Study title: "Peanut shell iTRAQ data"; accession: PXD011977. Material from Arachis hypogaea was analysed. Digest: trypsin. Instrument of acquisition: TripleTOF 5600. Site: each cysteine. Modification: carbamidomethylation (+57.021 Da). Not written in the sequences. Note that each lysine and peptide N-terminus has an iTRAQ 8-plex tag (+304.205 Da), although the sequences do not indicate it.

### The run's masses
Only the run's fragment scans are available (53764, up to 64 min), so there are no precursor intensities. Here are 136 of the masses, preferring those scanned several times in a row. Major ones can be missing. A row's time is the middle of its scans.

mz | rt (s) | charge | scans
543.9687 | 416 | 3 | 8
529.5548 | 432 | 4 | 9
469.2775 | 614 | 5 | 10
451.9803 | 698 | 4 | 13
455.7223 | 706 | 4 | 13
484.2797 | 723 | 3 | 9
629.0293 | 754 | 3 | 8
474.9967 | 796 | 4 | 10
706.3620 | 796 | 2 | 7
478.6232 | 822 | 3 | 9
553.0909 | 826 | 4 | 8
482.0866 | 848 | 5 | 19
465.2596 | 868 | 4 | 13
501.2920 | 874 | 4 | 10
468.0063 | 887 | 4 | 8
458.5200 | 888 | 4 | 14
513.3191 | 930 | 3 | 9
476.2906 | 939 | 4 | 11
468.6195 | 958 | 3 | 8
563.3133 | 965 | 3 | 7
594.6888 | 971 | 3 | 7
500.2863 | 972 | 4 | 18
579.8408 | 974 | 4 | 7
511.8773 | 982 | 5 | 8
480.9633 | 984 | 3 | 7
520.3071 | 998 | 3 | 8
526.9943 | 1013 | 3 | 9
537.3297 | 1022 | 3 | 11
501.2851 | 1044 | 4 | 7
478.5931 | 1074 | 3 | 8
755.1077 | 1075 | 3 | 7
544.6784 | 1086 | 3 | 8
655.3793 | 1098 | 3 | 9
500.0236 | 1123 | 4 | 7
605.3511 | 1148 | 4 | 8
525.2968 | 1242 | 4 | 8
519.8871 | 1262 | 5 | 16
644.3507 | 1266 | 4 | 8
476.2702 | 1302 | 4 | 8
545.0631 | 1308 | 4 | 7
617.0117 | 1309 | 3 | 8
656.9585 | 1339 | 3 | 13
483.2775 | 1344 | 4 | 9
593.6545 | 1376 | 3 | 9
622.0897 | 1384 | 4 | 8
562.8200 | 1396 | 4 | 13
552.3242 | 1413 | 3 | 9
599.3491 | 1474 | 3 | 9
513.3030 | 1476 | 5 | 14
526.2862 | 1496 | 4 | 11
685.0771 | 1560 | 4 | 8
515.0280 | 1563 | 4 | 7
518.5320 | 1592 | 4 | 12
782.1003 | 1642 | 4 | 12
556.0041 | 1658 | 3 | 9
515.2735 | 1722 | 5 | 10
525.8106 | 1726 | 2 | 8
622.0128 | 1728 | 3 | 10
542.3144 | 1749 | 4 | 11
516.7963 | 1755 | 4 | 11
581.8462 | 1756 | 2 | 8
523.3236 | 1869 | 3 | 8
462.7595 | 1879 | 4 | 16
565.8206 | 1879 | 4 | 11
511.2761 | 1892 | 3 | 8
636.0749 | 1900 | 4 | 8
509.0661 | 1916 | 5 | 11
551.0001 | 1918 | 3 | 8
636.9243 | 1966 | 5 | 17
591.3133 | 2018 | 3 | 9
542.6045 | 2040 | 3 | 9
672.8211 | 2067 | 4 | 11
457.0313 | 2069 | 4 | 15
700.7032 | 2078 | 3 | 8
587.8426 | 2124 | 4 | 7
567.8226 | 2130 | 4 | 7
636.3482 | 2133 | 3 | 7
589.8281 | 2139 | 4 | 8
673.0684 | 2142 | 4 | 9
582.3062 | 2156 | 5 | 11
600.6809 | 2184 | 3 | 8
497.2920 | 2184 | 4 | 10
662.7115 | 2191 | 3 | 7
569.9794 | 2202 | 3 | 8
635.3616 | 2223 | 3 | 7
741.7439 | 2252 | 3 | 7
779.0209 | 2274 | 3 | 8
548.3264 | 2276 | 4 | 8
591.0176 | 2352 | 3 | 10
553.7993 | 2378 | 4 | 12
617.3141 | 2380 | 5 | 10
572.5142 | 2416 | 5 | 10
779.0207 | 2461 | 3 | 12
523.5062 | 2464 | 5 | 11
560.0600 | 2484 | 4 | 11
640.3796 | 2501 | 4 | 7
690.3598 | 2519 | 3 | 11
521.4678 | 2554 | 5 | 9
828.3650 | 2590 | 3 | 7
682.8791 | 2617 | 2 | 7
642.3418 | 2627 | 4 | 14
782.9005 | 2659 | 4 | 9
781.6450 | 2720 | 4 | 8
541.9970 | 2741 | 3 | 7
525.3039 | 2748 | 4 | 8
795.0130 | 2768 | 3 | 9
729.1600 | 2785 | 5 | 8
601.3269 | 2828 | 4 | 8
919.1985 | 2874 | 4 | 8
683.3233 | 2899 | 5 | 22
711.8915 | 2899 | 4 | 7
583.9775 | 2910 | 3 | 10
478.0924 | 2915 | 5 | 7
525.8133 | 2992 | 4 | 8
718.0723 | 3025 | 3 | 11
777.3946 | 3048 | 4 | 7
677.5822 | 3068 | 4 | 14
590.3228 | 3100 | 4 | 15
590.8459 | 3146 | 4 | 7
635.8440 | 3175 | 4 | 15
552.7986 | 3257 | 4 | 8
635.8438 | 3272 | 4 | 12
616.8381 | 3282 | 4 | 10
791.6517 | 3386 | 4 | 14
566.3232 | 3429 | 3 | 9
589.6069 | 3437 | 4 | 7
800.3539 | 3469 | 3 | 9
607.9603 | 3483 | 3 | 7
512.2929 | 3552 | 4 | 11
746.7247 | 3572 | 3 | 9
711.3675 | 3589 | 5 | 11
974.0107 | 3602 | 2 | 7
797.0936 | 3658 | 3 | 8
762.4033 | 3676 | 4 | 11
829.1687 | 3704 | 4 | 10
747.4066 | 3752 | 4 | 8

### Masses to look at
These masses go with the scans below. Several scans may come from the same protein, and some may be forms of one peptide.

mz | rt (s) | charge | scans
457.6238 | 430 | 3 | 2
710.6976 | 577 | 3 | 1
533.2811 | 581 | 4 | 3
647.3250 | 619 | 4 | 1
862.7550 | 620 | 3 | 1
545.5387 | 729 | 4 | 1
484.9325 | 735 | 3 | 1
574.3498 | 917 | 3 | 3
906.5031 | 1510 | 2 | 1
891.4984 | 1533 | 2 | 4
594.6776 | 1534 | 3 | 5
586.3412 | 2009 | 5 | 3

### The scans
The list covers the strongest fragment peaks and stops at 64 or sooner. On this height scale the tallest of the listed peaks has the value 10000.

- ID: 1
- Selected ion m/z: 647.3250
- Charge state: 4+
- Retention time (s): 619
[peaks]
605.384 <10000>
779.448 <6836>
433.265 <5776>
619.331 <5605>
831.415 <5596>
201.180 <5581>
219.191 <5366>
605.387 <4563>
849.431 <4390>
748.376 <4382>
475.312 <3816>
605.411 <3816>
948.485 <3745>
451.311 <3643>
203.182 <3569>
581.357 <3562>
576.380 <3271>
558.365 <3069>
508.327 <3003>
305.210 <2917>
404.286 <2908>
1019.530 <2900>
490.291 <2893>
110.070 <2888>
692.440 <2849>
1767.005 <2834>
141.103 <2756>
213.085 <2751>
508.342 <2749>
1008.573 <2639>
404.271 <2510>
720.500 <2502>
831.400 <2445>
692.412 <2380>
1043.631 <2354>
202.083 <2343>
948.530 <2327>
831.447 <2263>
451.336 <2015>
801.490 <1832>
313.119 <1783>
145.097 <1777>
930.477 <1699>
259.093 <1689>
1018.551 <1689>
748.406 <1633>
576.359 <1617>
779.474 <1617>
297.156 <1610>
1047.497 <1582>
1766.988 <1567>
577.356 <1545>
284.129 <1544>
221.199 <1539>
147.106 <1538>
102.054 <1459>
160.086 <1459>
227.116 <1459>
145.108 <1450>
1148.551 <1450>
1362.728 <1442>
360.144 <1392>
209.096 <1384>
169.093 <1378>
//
Proposed peptide: QGEETVAETEESNVSSPGK
Estimated probability: 0.99
Ions assigned: 102.054 (immonium E), 305.210 (tag ion), 433.265 (b1), 451.311 (y1), 490.291 (b2), 508.342 (y2), 605.387 (y3), 619.331 (b3), 692.412 (y4), 748.376 (b4), 779.448 (y5), 831.415 (b5-H2O), 849.431 (b5), 930.477 (b6-H2O), 948.485 (b6), 1019.530 (b7), 1148.551 (b8)

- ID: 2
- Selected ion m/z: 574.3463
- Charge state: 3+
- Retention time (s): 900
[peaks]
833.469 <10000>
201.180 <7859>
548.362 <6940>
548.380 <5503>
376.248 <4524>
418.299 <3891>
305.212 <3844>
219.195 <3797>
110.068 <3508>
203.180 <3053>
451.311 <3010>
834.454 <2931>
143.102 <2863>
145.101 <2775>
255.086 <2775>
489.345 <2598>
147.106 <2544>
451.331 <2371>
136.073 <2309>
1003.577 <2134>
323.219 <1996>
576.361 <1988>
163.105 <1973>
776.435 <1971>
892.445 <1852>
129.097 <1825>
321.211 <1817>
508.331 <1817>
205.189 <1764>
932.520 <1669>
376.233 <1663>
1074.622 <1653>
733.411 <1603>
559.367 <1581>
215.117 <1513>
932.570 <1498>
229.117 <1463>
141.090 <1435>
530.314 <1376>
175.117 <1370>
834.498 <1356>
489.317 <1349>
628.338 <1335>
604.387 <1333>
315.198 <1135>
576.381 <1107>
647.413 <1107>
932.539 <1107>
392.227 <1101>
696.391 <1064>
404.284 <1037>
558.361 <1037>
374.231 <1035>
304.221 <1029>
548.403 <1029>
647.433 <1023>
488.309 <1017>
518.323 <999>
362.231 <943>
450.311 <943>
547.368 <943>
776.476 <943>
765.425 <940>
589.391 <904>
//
Proposed peptide: AISAEGVAAVPK
Estimated probability: 0.99
Ions assigned: 305.212 (tag ion), 376.248 (b1), 451.311 (y1), 548.362 (y2), 558.361 (b3-H2O), 576.361 (b3), 647.413 (b4), 647.433 (y3), 776.435 (b5), 833.469 (b6), 932.539 (b7), 1003.577 (b8), 1074.622 (b9)

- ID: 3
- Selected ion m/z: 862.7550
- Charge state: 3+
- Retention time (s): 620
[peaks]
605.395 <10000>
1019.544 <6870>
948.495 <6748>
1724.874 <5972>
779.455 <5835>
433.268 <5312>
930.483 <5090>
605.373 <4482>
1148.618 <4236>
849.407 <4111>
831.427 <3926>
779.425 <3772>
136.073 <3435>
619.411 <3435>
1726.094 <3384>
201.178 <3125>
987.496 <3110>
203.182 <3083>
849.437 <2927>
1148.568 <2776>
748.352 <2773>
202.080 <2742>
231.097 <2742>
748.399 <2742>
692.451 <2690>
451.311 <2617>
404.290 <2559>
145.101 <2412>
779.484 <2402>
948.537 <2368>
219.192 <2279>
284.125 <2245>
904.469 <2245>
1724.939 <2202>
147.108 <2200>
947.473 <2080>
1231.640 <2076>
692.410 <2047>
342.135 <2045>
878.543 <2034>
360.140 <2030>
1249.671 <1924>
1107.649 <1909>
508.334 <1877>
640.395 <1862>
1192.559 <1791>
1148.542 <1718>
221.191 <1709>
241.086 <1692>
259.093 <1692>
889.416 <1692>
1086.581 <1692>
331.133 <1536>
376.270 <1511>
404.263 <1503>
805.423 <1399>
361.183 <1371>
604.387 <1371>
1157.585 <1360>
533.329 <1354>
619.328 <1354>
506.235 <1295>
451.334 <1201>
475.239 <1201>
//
The same neutral mass as scan 1, at another charge and at about the same time. Shared peaks include that scan's b5, b6, b7, b8, y1, y2, y3 and y5.
Proposed peptide: QGEETVAETEESNVSSPGK
Estimated probability: 0.99
Ions assigned: 360.140 (internal EET), 433.268 (b1), 451.311 (y1), 508.334 (y2), 605.395 (y3), 619.328 (b3), 779.455 (y5), 831.427 (b5-H2O), 849.437 (b5), 930.483 (b6-H2O), 948.495 (b6), 1019.544 (b7), 1148.568 (b8)

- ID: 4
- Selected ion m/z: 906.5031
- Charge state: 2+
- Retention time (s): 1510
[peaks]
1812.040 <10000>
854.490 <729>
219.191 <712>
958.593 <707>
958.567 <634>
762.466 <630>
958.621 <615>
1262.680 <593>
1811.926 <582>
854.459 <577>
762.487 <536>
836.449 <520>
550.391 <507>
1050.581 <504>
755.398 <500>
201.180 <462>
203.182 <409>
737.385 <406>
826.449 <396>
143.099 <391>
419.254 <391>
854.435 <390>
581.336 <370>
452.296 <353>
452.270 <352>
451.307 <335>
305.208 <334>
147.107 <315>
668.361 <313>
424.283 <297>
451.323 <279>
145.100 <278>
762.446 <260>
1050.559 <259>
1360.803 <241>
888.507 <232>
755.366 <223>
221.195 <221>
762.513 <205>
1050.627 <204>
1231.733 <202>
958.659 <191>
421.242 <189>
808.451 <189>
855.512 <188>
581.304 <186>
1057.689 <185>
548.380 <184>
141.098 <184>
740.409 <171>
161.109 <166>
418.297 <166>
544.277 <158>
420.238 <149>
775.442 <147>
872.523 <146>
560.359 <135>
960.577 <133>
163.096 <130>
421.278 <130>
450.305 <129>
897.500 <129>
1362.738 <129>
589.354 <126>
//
Proposed peptide: FESSVPVPDVK
Estimated probability: 0.99
Ions assigned: 424.283 (a1), 451.323 (y1), 550.391 (y2), 581.336 (b2), 668.361 (b3), 737.385 (b4-H2O), 755.398 (b4), 762.466 (y4), 836.449 (b5-H2O), 854.459 (b5), 958.593 (y6), 1050.581 (b7), 1231.733 (y9), 1262.680 (b9), 1812.040 (parent)

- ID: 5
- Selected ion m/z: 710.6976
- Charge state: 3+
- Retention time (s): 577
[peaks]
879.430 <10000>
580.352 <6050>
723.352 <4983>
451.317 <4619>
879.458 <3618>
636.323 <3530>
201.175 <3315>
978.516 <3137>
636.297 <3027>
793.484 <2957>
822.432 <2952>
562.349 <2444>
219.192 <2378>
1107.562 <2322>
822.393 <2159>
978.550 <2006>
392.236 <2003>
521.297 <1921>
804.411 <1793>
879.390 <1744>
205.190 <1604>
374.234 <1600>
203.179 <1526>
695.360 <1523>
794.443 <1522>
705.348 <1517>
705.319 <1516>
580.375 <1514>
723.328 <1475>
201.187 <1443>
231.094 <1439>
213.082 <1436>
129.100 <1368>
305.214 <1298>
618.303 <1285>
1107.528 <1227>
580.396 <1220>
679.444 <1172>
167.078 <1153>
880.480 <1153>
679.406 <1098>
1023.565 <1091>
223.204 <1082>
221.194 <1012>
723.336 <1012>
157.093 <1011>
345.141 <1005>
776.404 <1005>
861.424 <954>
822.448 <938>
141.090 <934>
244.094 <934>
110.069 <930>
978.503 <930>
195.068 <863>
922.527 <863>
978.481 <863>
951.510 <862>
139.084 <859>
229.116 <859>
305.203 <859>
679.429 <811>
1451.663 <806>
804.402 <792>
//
Proposed peptide: SEDSVGVETENVEK
Estimated probability: 0.99
Ions assigned: 244.094 (internal EN), 305.214 (tag ion), 345.141 (internal TEN), 451.317 (y1), 521.297 (b2), 562.349 (y2-H2O), 580.352 (y2), 618.303 (b3-H2O), 636.323 (b3), 679.429 (y3), 705.348 (b4-H2O), 723.352 (b4), 793.484 (y4), 804.402 (b5-H2O), 861.424 (b6-H2O), 879.430 (b6), 922.527 (y5), 978.503 (b7), 1023.565 (y6), 1107.562 (b8), 1451.663 (b11)

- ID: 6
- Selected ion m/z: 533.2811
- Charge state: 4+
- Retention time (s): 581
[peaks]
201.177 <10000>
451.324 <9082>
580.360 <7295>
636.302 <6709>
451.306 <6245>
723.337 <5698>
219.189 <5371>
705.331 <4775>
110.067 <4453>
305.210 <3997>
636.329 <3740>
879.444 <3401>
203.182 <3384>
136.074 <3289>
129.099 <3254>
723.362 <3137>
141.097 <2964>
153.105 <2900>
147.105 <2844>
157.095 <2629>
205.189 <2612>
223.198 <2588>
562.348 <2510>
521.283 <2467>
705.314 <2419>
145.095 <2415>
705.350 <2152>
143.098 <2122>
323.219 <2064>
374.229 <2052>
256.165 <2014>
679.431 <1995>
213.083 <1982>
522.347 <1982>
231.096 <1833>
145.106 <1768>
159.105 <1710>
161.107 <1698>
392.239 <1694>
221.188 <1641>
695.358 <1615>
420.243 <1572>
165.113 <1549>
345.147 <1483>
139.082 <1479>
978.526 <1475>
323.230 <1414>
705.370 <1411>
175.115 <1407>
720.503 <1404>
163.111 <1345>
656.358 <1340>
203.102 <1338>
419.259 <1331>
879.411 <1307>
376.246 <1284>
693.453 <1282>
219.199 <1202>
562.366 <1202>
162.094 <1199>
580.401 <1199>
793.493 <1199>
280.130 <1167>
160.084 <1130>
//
The same neutral mass as scan 5, at another charge and at about the same time. Shared peaks include scan 5's b4, b6, y1, y2 and y3.
Proposed peptide: SEDSVGVETENVEK
Estimated probability: 0.99
Ions assigned: 256.165 (internal VGV), 305.210 (tag ion), 392.239 (b1), 451.324 (y1), 521.283 (b2), 562.348 (y2-H2O), 580.360 (y2), 636.302 (b3), 679.431 (y3), 705.331 (b4-H2O), 723.337 (b4), 879.444 (b6)

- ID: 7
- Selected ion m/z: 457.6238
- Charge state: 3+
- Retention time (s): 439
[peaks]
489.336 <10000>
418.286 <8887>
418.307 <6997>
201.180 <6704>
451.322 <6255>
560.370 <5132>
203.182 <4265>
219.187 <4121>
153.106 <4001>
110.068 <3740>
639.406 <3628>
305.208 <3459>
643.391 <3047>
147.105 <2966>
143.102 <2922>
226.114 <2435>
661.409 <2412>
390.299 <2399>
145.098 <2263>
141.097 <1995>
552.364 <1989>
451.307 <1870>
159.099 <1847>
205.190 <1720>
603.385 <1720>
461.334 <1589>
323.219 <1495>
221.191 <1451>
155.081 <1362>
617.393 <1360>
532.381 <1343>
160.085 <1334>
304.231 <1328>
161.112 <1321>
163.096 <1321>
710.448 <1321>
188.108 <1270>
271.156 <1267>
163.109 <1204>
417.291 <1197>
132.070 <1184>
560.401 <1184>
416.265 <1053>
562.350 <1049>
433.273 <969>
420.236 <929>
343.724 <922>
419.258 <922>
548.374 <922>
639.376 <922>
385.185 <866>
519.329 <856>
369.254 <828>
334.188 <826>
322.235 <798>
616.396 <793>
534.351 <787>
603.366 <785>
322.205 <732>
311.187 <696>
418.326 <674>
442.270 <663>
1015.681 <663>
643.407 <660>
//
Proposed peptide: IAATASTK
Estimated probability: 0.99
Ions assigned: 390.299 (a1), 451.322 (y1), 461.334 (a2), 489.336 (b2), 532.381 (a3), 534.351 (y2-H2O), 552.364 (y2), 560.370 (b3), 639.406 (y3), 643.407 (b4-H2O), 661.409 (b4), 710.448 (y4)

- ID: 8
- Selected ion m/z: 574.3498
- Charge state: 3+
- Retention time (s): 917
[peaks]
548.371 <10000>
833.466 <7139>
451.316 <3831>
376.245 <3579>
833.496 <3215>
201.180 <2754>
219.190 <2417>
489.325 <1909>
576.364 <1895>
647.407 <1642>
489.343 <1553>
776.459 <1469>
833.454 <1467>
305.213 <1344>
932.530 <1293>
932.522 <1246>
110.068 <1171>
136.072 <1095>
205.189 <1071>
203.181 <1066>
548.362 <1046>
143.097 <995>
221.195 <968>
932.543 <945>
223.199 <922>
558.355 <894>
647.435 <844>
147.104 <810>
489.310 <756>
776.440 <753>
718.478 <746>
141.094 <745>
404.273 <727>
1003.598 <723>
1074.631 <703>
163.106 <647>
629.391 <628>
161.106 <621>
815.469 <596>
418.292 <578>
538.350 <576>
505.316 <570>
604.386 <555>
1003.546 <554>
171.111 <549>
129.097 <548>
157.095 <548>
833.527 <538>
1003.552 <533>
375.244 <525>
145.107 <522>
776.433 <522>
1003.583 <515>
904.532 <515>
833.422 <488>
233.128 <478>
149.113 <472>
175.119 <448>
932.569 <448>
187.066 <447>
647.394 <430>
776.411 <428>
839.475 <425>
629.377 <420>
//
Same precursor as scan 2 and at about the same time. The peaks in common include scan 2's b4, b5, b6, b7, b8, y1, y2 and y3.
Proposed peptide: AISAEGVAAVPK
Estimated probability: 0.99
Ions assigned: 157.095 (internal GV), 171.111 (internal VA), 305.213 (tag ion), 376.245 (b1), 451.316 (y1), 489.343 (b2), 548.371 (y2), 558.355 (b3-H2O), 576.364 (b3), 629.391 (b4-H2O), 647.407 (b4), 647.435 (y3), 718.478 (y4), 776.440 (b5), 815.469 (b6-H2O), 833.466 (b6), 904.532 (a7), 932.530 (b7), 1003.583 (b8), 1074.631 (y8)

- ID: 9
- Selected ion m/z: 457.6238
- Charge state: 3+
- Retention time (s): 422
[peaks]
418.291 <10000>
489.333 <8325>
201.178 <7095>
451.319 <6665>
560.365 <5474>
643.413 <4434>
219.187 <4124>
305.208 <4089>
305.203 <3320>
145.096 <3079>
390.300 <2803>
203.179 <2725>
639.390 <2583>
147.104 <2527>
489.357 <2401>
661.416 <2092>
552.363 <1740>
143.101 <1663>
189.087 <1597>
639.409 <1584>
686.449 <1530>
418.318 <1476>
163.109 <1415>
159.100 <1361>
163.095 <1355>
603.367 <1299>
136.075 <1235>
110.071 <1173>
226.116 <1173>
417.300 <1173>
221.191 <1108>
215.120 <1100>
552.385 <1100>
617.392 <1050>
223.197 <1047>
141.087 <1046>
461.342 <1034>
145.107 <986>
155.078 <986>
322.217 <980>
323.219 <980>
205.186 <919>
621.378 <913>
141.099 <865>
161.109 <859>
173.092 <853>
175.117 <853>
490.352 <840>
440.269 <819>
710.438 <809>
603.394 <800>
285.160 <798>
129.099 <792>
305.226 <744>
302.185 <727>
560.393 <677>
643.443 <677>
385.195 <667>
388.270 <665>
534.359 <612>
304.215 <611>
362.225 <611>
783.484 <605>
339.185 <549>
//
Same precursor as scan 7 and at about the same time. Shared peaks include scan 7's b2, b3, b4, y1, y2, y3 and y4.
Proposed peptide: IAATASTK
Estimated probability: 0.99
Ions assigned: 390.300 (a1), 418.291 (b1), 451.319 (y1), 461.342 (a2), 489.333 (b2), 534.359 (y2-H2O), 552.363 (y2), 560.365 (b3), 621.378 (y3-H2O), 639.390 (y3), 643.413 (b4-H2O), 661.416 (b4), 710.438 (y4)

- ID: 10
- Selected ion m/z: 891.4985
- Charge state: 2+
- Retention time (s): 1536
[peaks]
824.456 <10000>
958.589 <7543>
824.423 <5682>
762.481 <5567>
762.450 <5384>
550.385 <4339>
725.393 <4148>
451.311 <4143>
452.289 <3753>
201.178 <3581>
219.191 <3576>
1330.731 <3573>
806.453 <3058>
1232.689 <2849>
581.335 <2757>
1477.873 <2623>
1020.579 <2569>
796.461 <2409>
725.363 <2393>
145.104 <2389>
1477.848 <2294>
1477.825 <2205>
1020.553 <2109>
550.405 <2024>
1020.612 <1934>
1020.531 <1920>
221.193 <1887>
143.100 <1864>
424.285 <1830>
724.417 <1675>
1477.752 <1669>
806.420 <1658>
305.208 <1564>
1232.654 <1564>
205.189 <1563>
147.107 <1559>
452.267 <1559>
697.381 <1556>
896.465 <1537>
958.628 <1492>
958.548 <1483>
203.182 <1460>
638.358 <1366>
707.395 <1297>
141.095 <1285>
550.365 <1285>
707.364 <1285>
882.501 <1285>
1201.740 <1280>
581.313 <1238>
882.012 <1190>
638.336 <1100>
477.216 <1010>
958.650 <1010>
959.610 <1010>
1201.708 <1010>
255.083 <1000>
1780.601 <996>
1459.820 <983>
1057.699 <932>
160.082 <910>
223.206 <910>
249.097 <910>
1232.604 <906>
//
Proposed peptide: FEGSVPVPDVK
Estimated probability: 0.99
Ions assigned: 424.285 (a1), 451.311 (y1), 452.289 (b1), 550.385 (y2), 581.313 (b2), 638.336 (b3), 697.381 (a4), 707.364 (b4-H2O), 725.363 (b4), 762.481 (y4), 806.420 (b5-H2O), 824.456 (b5), 882.501 (parent-H2O^2+), 958.589 (y6), 1020.579 (b7), 1201.708 (y9), 1232.654 (b9), 1330.731 (y10)

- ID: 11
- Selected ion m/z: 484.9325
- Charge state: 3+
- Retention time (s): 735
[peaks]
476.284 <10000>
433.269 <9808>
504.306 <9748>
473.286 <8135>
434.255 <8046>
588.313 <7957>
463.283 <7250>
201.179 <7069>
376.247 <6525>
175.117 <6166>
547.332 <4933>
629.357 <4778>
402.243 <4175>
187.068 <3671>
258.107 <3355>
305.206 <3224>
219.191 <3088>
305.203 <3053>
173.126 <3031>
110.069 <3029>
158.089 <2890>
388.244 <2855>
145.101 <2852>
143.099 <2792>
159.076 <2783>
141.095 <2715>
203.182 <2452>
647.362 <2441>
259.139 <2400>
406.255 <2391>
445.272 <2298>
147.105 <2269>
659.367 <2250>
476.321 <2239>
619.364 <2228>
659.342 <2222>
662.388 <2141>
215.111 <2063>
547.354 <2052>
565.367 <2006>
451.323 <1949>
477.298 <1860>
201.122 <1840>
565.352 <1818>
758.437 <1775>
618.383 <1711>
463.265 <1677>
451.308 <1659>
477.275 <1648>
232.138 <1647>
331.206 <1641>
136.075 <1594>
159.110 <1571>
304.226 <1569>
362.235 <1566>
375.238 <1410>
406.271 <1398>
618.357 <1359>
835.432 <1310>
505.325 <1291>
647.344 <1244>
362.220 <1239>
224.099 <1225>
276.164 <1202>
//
Proposed peptide: TGPSFADAAVGR
Estimated probability: 0.99
Ions assigned: 158.089 (y1-NH3), 175.117 (y1), 215.111 (y2-NH3), 232.138 (y2), 258.107 (internal ADA), 331.206 (y3), 402.243 (y4), 406.255 (b1), 445.272 (b2-H2O), 463.283 (b2), 473.286 (y5), 588.313 (y6), 619.364 (a4), 629.357 (b4-H2O), 647.362 (b4), 659.342 (y7)

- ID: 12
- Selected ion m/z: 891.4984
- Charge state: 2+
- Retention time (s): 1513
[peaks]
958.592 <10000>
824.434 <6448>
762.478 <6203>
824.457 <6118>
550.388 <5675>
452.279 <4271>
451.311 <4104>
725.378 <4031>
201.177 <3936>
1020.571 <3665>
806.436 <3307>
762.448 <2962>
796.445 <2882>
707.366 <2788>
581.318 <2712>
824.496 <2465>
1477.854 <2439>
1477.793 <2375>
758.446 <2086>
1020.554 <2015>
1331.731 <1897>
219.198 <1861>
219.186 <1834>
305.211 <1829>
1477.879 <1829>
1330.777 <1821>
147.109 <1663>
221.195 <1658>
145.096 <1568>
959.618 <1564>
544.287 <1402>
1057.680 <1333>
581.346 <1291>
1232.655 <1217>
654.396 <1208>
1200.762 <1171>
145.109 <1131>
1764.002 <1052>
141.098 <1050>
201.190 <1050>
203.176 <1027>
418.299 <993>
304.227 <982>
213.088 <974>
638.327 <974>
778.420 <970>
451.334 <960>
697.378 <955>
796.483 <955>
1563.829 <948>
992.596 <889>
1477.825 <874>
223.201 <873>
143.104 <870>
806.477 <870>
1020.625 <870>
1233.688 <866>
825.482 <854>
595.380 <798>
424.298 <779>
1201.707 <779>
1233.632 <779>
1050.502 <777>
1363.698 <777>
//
The same precursor as scan 10 and at about the same time. The peaks in common include scan 10's b5, b7, b9, y1, y2, y4, y6 and y9.
Proposed peptide: FEGSVPVPDVK
Estimated probability: 0.99
Ions assigned: 213.088 (internal PD), 451.311 (y1), 452.279 (b1), 550.388 (y2), 581.318 (b2), 707.366 (b4-H2O), 725.378 (b4), 762.478 (y4), 806.436 (b5-H2O), 824.457 (b5), 958.592 (y6), 1020.571 (b7), 1201.707 (y9), 1232.655 (b9), 1330.777 (y10), 1331.731 (b10)

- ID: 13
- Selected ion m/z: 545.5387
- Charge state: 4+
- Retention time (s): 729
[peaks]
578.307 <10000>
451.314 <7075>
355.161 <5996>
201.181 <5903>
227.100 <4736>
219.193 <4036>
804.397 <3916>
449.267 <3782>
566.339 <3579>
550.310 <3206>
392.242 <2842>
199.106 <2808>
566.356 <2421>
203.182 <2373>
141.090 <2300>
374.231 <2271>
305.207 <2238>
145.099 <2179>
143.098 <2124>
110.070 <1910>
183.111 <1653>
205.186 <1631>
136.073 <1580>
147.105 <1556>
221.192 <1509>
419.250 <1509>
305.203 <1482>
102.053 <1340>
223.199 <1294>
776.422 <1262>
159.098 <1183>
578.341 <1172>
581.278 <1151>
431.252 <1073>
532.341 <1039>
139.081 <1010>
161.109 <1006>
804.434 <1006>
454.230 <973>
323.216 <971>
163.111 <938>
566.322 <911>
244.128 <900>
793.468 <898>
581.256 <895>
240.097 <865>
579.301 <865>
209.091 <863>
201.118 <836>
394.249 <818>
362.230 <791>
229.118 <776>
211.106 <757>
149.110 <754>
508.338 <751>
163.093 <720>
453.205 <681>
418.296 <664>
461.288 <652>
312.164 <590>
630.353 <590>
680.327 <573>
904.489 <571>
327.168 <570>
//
Proposed peptide: SGEPEPEQVENLDK
Estimated probability: 0.99
Ions assigned: 102.053 (immonium E), 355.161 (internal PEQ), 392.242 (b1), 431.252 (b2-H2O), 449.267 (b2), 451.314 (y1), 454.230 (internal PEQV), 550.310 (a3), 566.322 (y7-H2O^2+), 566.339 (y2), 578.307 (b3), 581.256 (internal PEPEQ), 793.468 (y4), 804.397 (b5), 904.489 (y5-H2O)

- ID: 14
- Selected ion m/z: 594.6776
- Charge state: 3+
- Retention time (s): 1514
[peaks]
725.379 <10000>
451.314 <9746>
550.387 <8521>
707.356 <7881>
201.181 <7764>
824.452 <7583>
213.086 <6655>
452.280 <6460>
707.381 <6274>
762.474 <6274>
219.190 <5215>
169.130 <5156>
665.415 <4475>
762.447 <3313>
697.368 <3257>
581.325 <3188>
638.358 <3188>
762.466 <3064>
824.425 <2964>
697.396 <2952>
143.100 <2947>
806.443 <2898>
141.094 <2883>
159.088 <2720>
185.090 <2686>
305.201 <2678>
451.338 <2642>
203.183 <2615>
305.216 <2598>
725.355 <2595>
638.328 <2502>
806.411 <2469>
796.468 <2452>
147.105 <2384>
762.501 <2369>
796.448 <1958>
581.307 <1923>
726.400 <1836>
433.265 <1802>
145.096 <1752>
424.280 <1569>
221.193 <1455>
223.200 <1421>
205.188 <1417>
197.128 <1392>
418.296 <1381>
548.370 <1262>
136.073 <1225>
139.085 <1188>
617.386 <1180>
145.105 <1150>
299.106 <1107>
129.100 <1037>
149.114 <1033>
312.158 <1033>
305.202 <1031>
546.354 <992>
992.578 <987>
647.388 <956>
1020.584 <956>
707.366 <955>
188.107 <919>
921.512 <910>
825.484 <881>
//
Same neutral mass as scan 10, in a different charge state and at about the same time. The peaks in common include scan 10's b1, b2, b4, b5, b7, y1, y2 and y4.
Proposed peptide: FEGSVPVPDVK
Estimated probability: 0.99
Ions assigned: 312.158 (internal VPD), 424.280 (a1), 451.314 (y1), 452.280 (b1), 550.387 (y2), 581.325 (b2), 638.358 (b3), 665.415 (y3), 707.366 (b4-H2O), 725.379 (b4), 762.466 (y4), 796.448 (a5), 806.443 (b5-H2O), 824.452 (b5), 921.512 (b6), 992.578 (a7), 1020.584 (b7)

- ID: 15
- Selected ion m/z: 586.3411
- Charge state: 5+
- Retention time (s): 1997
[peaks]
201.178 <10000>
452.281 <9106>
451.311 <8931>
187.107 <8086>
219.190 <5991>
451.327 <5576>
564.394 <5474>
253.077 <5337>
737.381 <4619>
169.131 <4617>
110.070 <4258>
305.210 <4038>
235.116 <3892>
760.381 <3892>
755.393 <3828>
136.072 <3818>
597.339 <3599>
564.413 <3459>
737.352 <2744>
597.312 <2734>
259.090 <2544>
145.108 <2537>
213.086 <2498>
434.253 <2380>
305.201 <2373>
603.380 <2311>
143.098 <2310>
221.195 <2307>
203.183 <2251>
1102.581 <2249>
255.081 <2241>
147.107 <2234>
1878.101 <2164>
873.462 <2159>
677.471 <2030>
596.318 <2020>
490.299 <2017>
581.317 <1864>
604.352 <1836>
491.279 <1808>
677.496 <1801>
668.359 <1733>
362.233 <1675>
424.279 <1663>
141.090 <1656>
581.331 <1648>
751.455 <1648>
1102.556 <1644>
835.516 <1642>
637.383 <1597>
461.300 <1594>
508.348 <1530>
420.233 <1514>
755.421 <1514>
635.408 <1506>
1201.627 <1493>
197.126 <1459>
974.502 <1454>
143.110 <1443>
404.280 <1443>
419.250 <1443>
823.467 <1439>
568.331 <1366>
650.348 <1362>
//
Proposed peptide: FESSVPVPDVKDDQVLIK
Estimated probability: 0.90
Ions assigned: 305.210 (tag ion), 424.279 (a1), 451.311 (y1), 452.281 (b1), 564.394 (y2), 581.317 (b2), 650.348 (b3-H2O), 668.359 (b3), 677.496 (y3), 737.381 (b4-H2O), 755.393 (b4), 974.502 (internal PDVKDD), 1878.101 (y11)

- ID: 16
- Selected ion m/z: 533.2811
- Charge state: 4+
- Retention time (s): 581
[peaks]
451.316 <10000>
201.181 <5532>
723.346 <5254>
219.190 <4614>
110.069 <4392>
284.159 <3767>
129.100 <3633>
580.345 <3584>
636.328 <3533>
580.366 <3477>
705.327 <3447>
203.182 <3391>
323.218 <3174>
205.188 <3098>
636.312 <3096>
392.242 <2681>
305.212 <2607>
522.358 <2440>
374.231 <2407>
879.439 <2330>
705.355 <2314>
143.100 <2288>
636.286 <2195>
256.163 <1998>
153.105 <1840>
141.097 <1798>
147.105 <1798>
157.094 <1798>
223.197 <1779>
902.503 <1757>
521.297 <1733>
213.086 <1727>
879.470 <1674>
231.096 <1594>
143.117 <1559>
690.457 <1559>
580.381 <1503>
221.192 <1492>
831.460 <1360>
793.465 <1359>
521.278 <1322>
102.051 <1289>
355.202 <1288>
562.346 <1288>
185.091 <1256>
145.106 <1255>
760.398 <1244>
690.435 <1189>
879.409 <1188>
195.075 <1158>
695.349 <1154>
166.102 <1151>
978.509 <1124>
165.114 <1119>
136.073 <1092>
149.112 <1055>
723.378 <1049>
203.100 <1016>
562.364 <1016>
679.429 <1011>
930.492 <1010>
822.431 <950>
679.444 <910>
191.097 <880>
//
Same precursor as scan 6 and at about the same time. Shared peaks include scan 6's b1, b2, b3, b4, b6, y1, y2 and y3.
Proposed peptide: SEDSVGVETENVEK
Estimated probability: 0.99
Ions assigned: 305.212 (tag ion), 392.242 (b1), 451.316 (y1), 521.278 (b2), 562.346 (y2-H2O), 580.366 (y2), 636.312 (b3), 679.429 (y3), 695.349 (a4), 705.327 (b4-H2O), 723.346 (b4), 793.465 (y4), 822.431 (b5), 879.439 (b6), 978.509 (b7)

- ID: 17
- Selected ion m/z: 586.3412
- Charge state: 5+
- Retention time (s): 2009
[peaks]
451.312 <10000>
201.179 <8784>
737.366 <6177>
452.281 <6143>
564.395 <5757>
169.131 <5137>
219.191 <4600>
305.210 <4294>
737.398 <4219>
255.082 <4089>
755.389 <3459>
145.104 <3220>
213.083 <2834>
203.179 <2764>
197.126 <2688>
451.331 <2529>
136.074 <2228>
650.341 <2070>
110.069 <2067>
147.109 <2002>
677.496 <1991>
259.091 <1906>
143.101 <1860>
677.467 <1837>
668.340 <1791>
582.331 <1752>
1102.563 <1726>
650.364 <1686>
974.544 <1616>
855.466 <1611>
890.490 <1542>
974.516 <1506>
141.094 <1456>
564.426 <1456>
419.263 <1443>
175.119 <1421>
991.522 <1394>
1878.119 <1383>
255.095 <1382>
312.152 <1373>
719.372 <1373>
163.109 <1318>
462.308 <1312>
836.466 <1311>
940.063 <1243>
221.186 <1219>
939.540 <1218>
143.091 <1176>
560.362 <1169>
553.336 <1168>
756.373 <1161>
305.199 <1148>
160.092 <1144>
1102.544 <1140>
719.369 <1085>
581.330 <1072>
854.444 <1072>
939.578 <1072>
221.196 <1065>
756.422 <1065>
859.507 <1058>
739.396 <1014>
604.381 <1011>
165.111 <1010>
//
The same precursor as scan 15 and at about the same time. Recurring here: that scan's b1, b2, b4, y1, y2, y3 and y11.
Proposed peptide: FESSVPVPDVKDDQVLIK
Estimated probability: 0.90
Ions assigned: 451.312 (y1), 452.281 (b1), 553.336 (a2), 564.395 (y2), 581.330 (b2), 650.341 (b3-H2O), 677.496 (y3), 737.366 (b4-H2O), 755.389 (b4), 854.444 (b5), 939.578 (y11^2+), 974.516 (internal PDVKDD), 1878.119 (y11)

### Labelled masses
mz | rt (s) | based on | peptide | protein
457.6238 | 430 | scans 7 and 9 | IAATASTK | Enoyl reductase (ER) domain-containing protein (A0A444YTE4)
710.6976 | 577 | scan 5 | SEDSVGVETENVEK | Pentacotripeptide-repeat region of PRORP domain-containing protein (A0A444XX80)
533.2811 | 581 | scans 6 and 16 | SEDSVGVETENVEK | Pentacotripeptide-repeat region of PRORP domain-containing protein (A0A444XX80)
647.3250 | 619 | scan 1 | QGEETVAETEESNVSSPGK | Pentacotripeptide-repeat region of PRORP domain-containing protein (A0A444XX80)
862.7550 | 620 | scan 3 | QGEETVAETEESNVSSPGK | Pentacotripeptide-repeat region of PRORP domain-containing protein (A0A444XX80)
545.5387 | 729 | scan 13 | SGEPEPEQVENLDK | Pentacotripeptide-repeat region of PRORP domain-containing protein (A0A444XX80)
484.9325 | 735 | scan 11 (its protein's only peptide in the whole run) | TGPSFADAAVGR | GRAM domain-containing protein (A0A445BTK8) (rests on one peptide)
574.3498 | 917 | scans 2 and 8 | AISAEGVAAVPK | Pentacotripeptide-repeat region of PRORP domain-containing protein (A0A444XX80)
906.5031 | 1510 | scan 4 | FESSVPVPDVK | a variant or close relative of Enoyl reductase (ER) domain-containing protein (A0A444YTE4)
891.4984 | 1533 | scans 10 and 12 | FEGSVPVPDVK | Enoyl reductase (ER) domain-containing protein (A0A444YTE4)
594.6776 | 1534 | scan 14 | FEGSVPVPDVK | Enoyl reductase (ER) domain-containing protein (A0A444YTE4)
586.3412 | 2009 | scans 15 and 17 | FESSVPVPDVKDDQVLIK | a variant or close relative of Enoyl reductase (ER) domain-containing protein (A0A444YTE4)

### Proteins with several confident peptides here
- Scans 1, 2, 3, 5, 6, 8, 13 and 16: 4 peptides of Pentacotripeptide-repeat region of PRORP domain-containing protein (Ahy_B09g100236, A0A444XX80). These scans cover residues 219-232, 465-476, 531-544 and 601-619 of its 1148 residues.
- Scans 4, 7, 9, 10, 12, 14, 15 and 17: 4 peptides of Enoyl reductase (ER) domain-containing protein (Ahy_B06g085054, A0A444YTE4) or of its close relatives.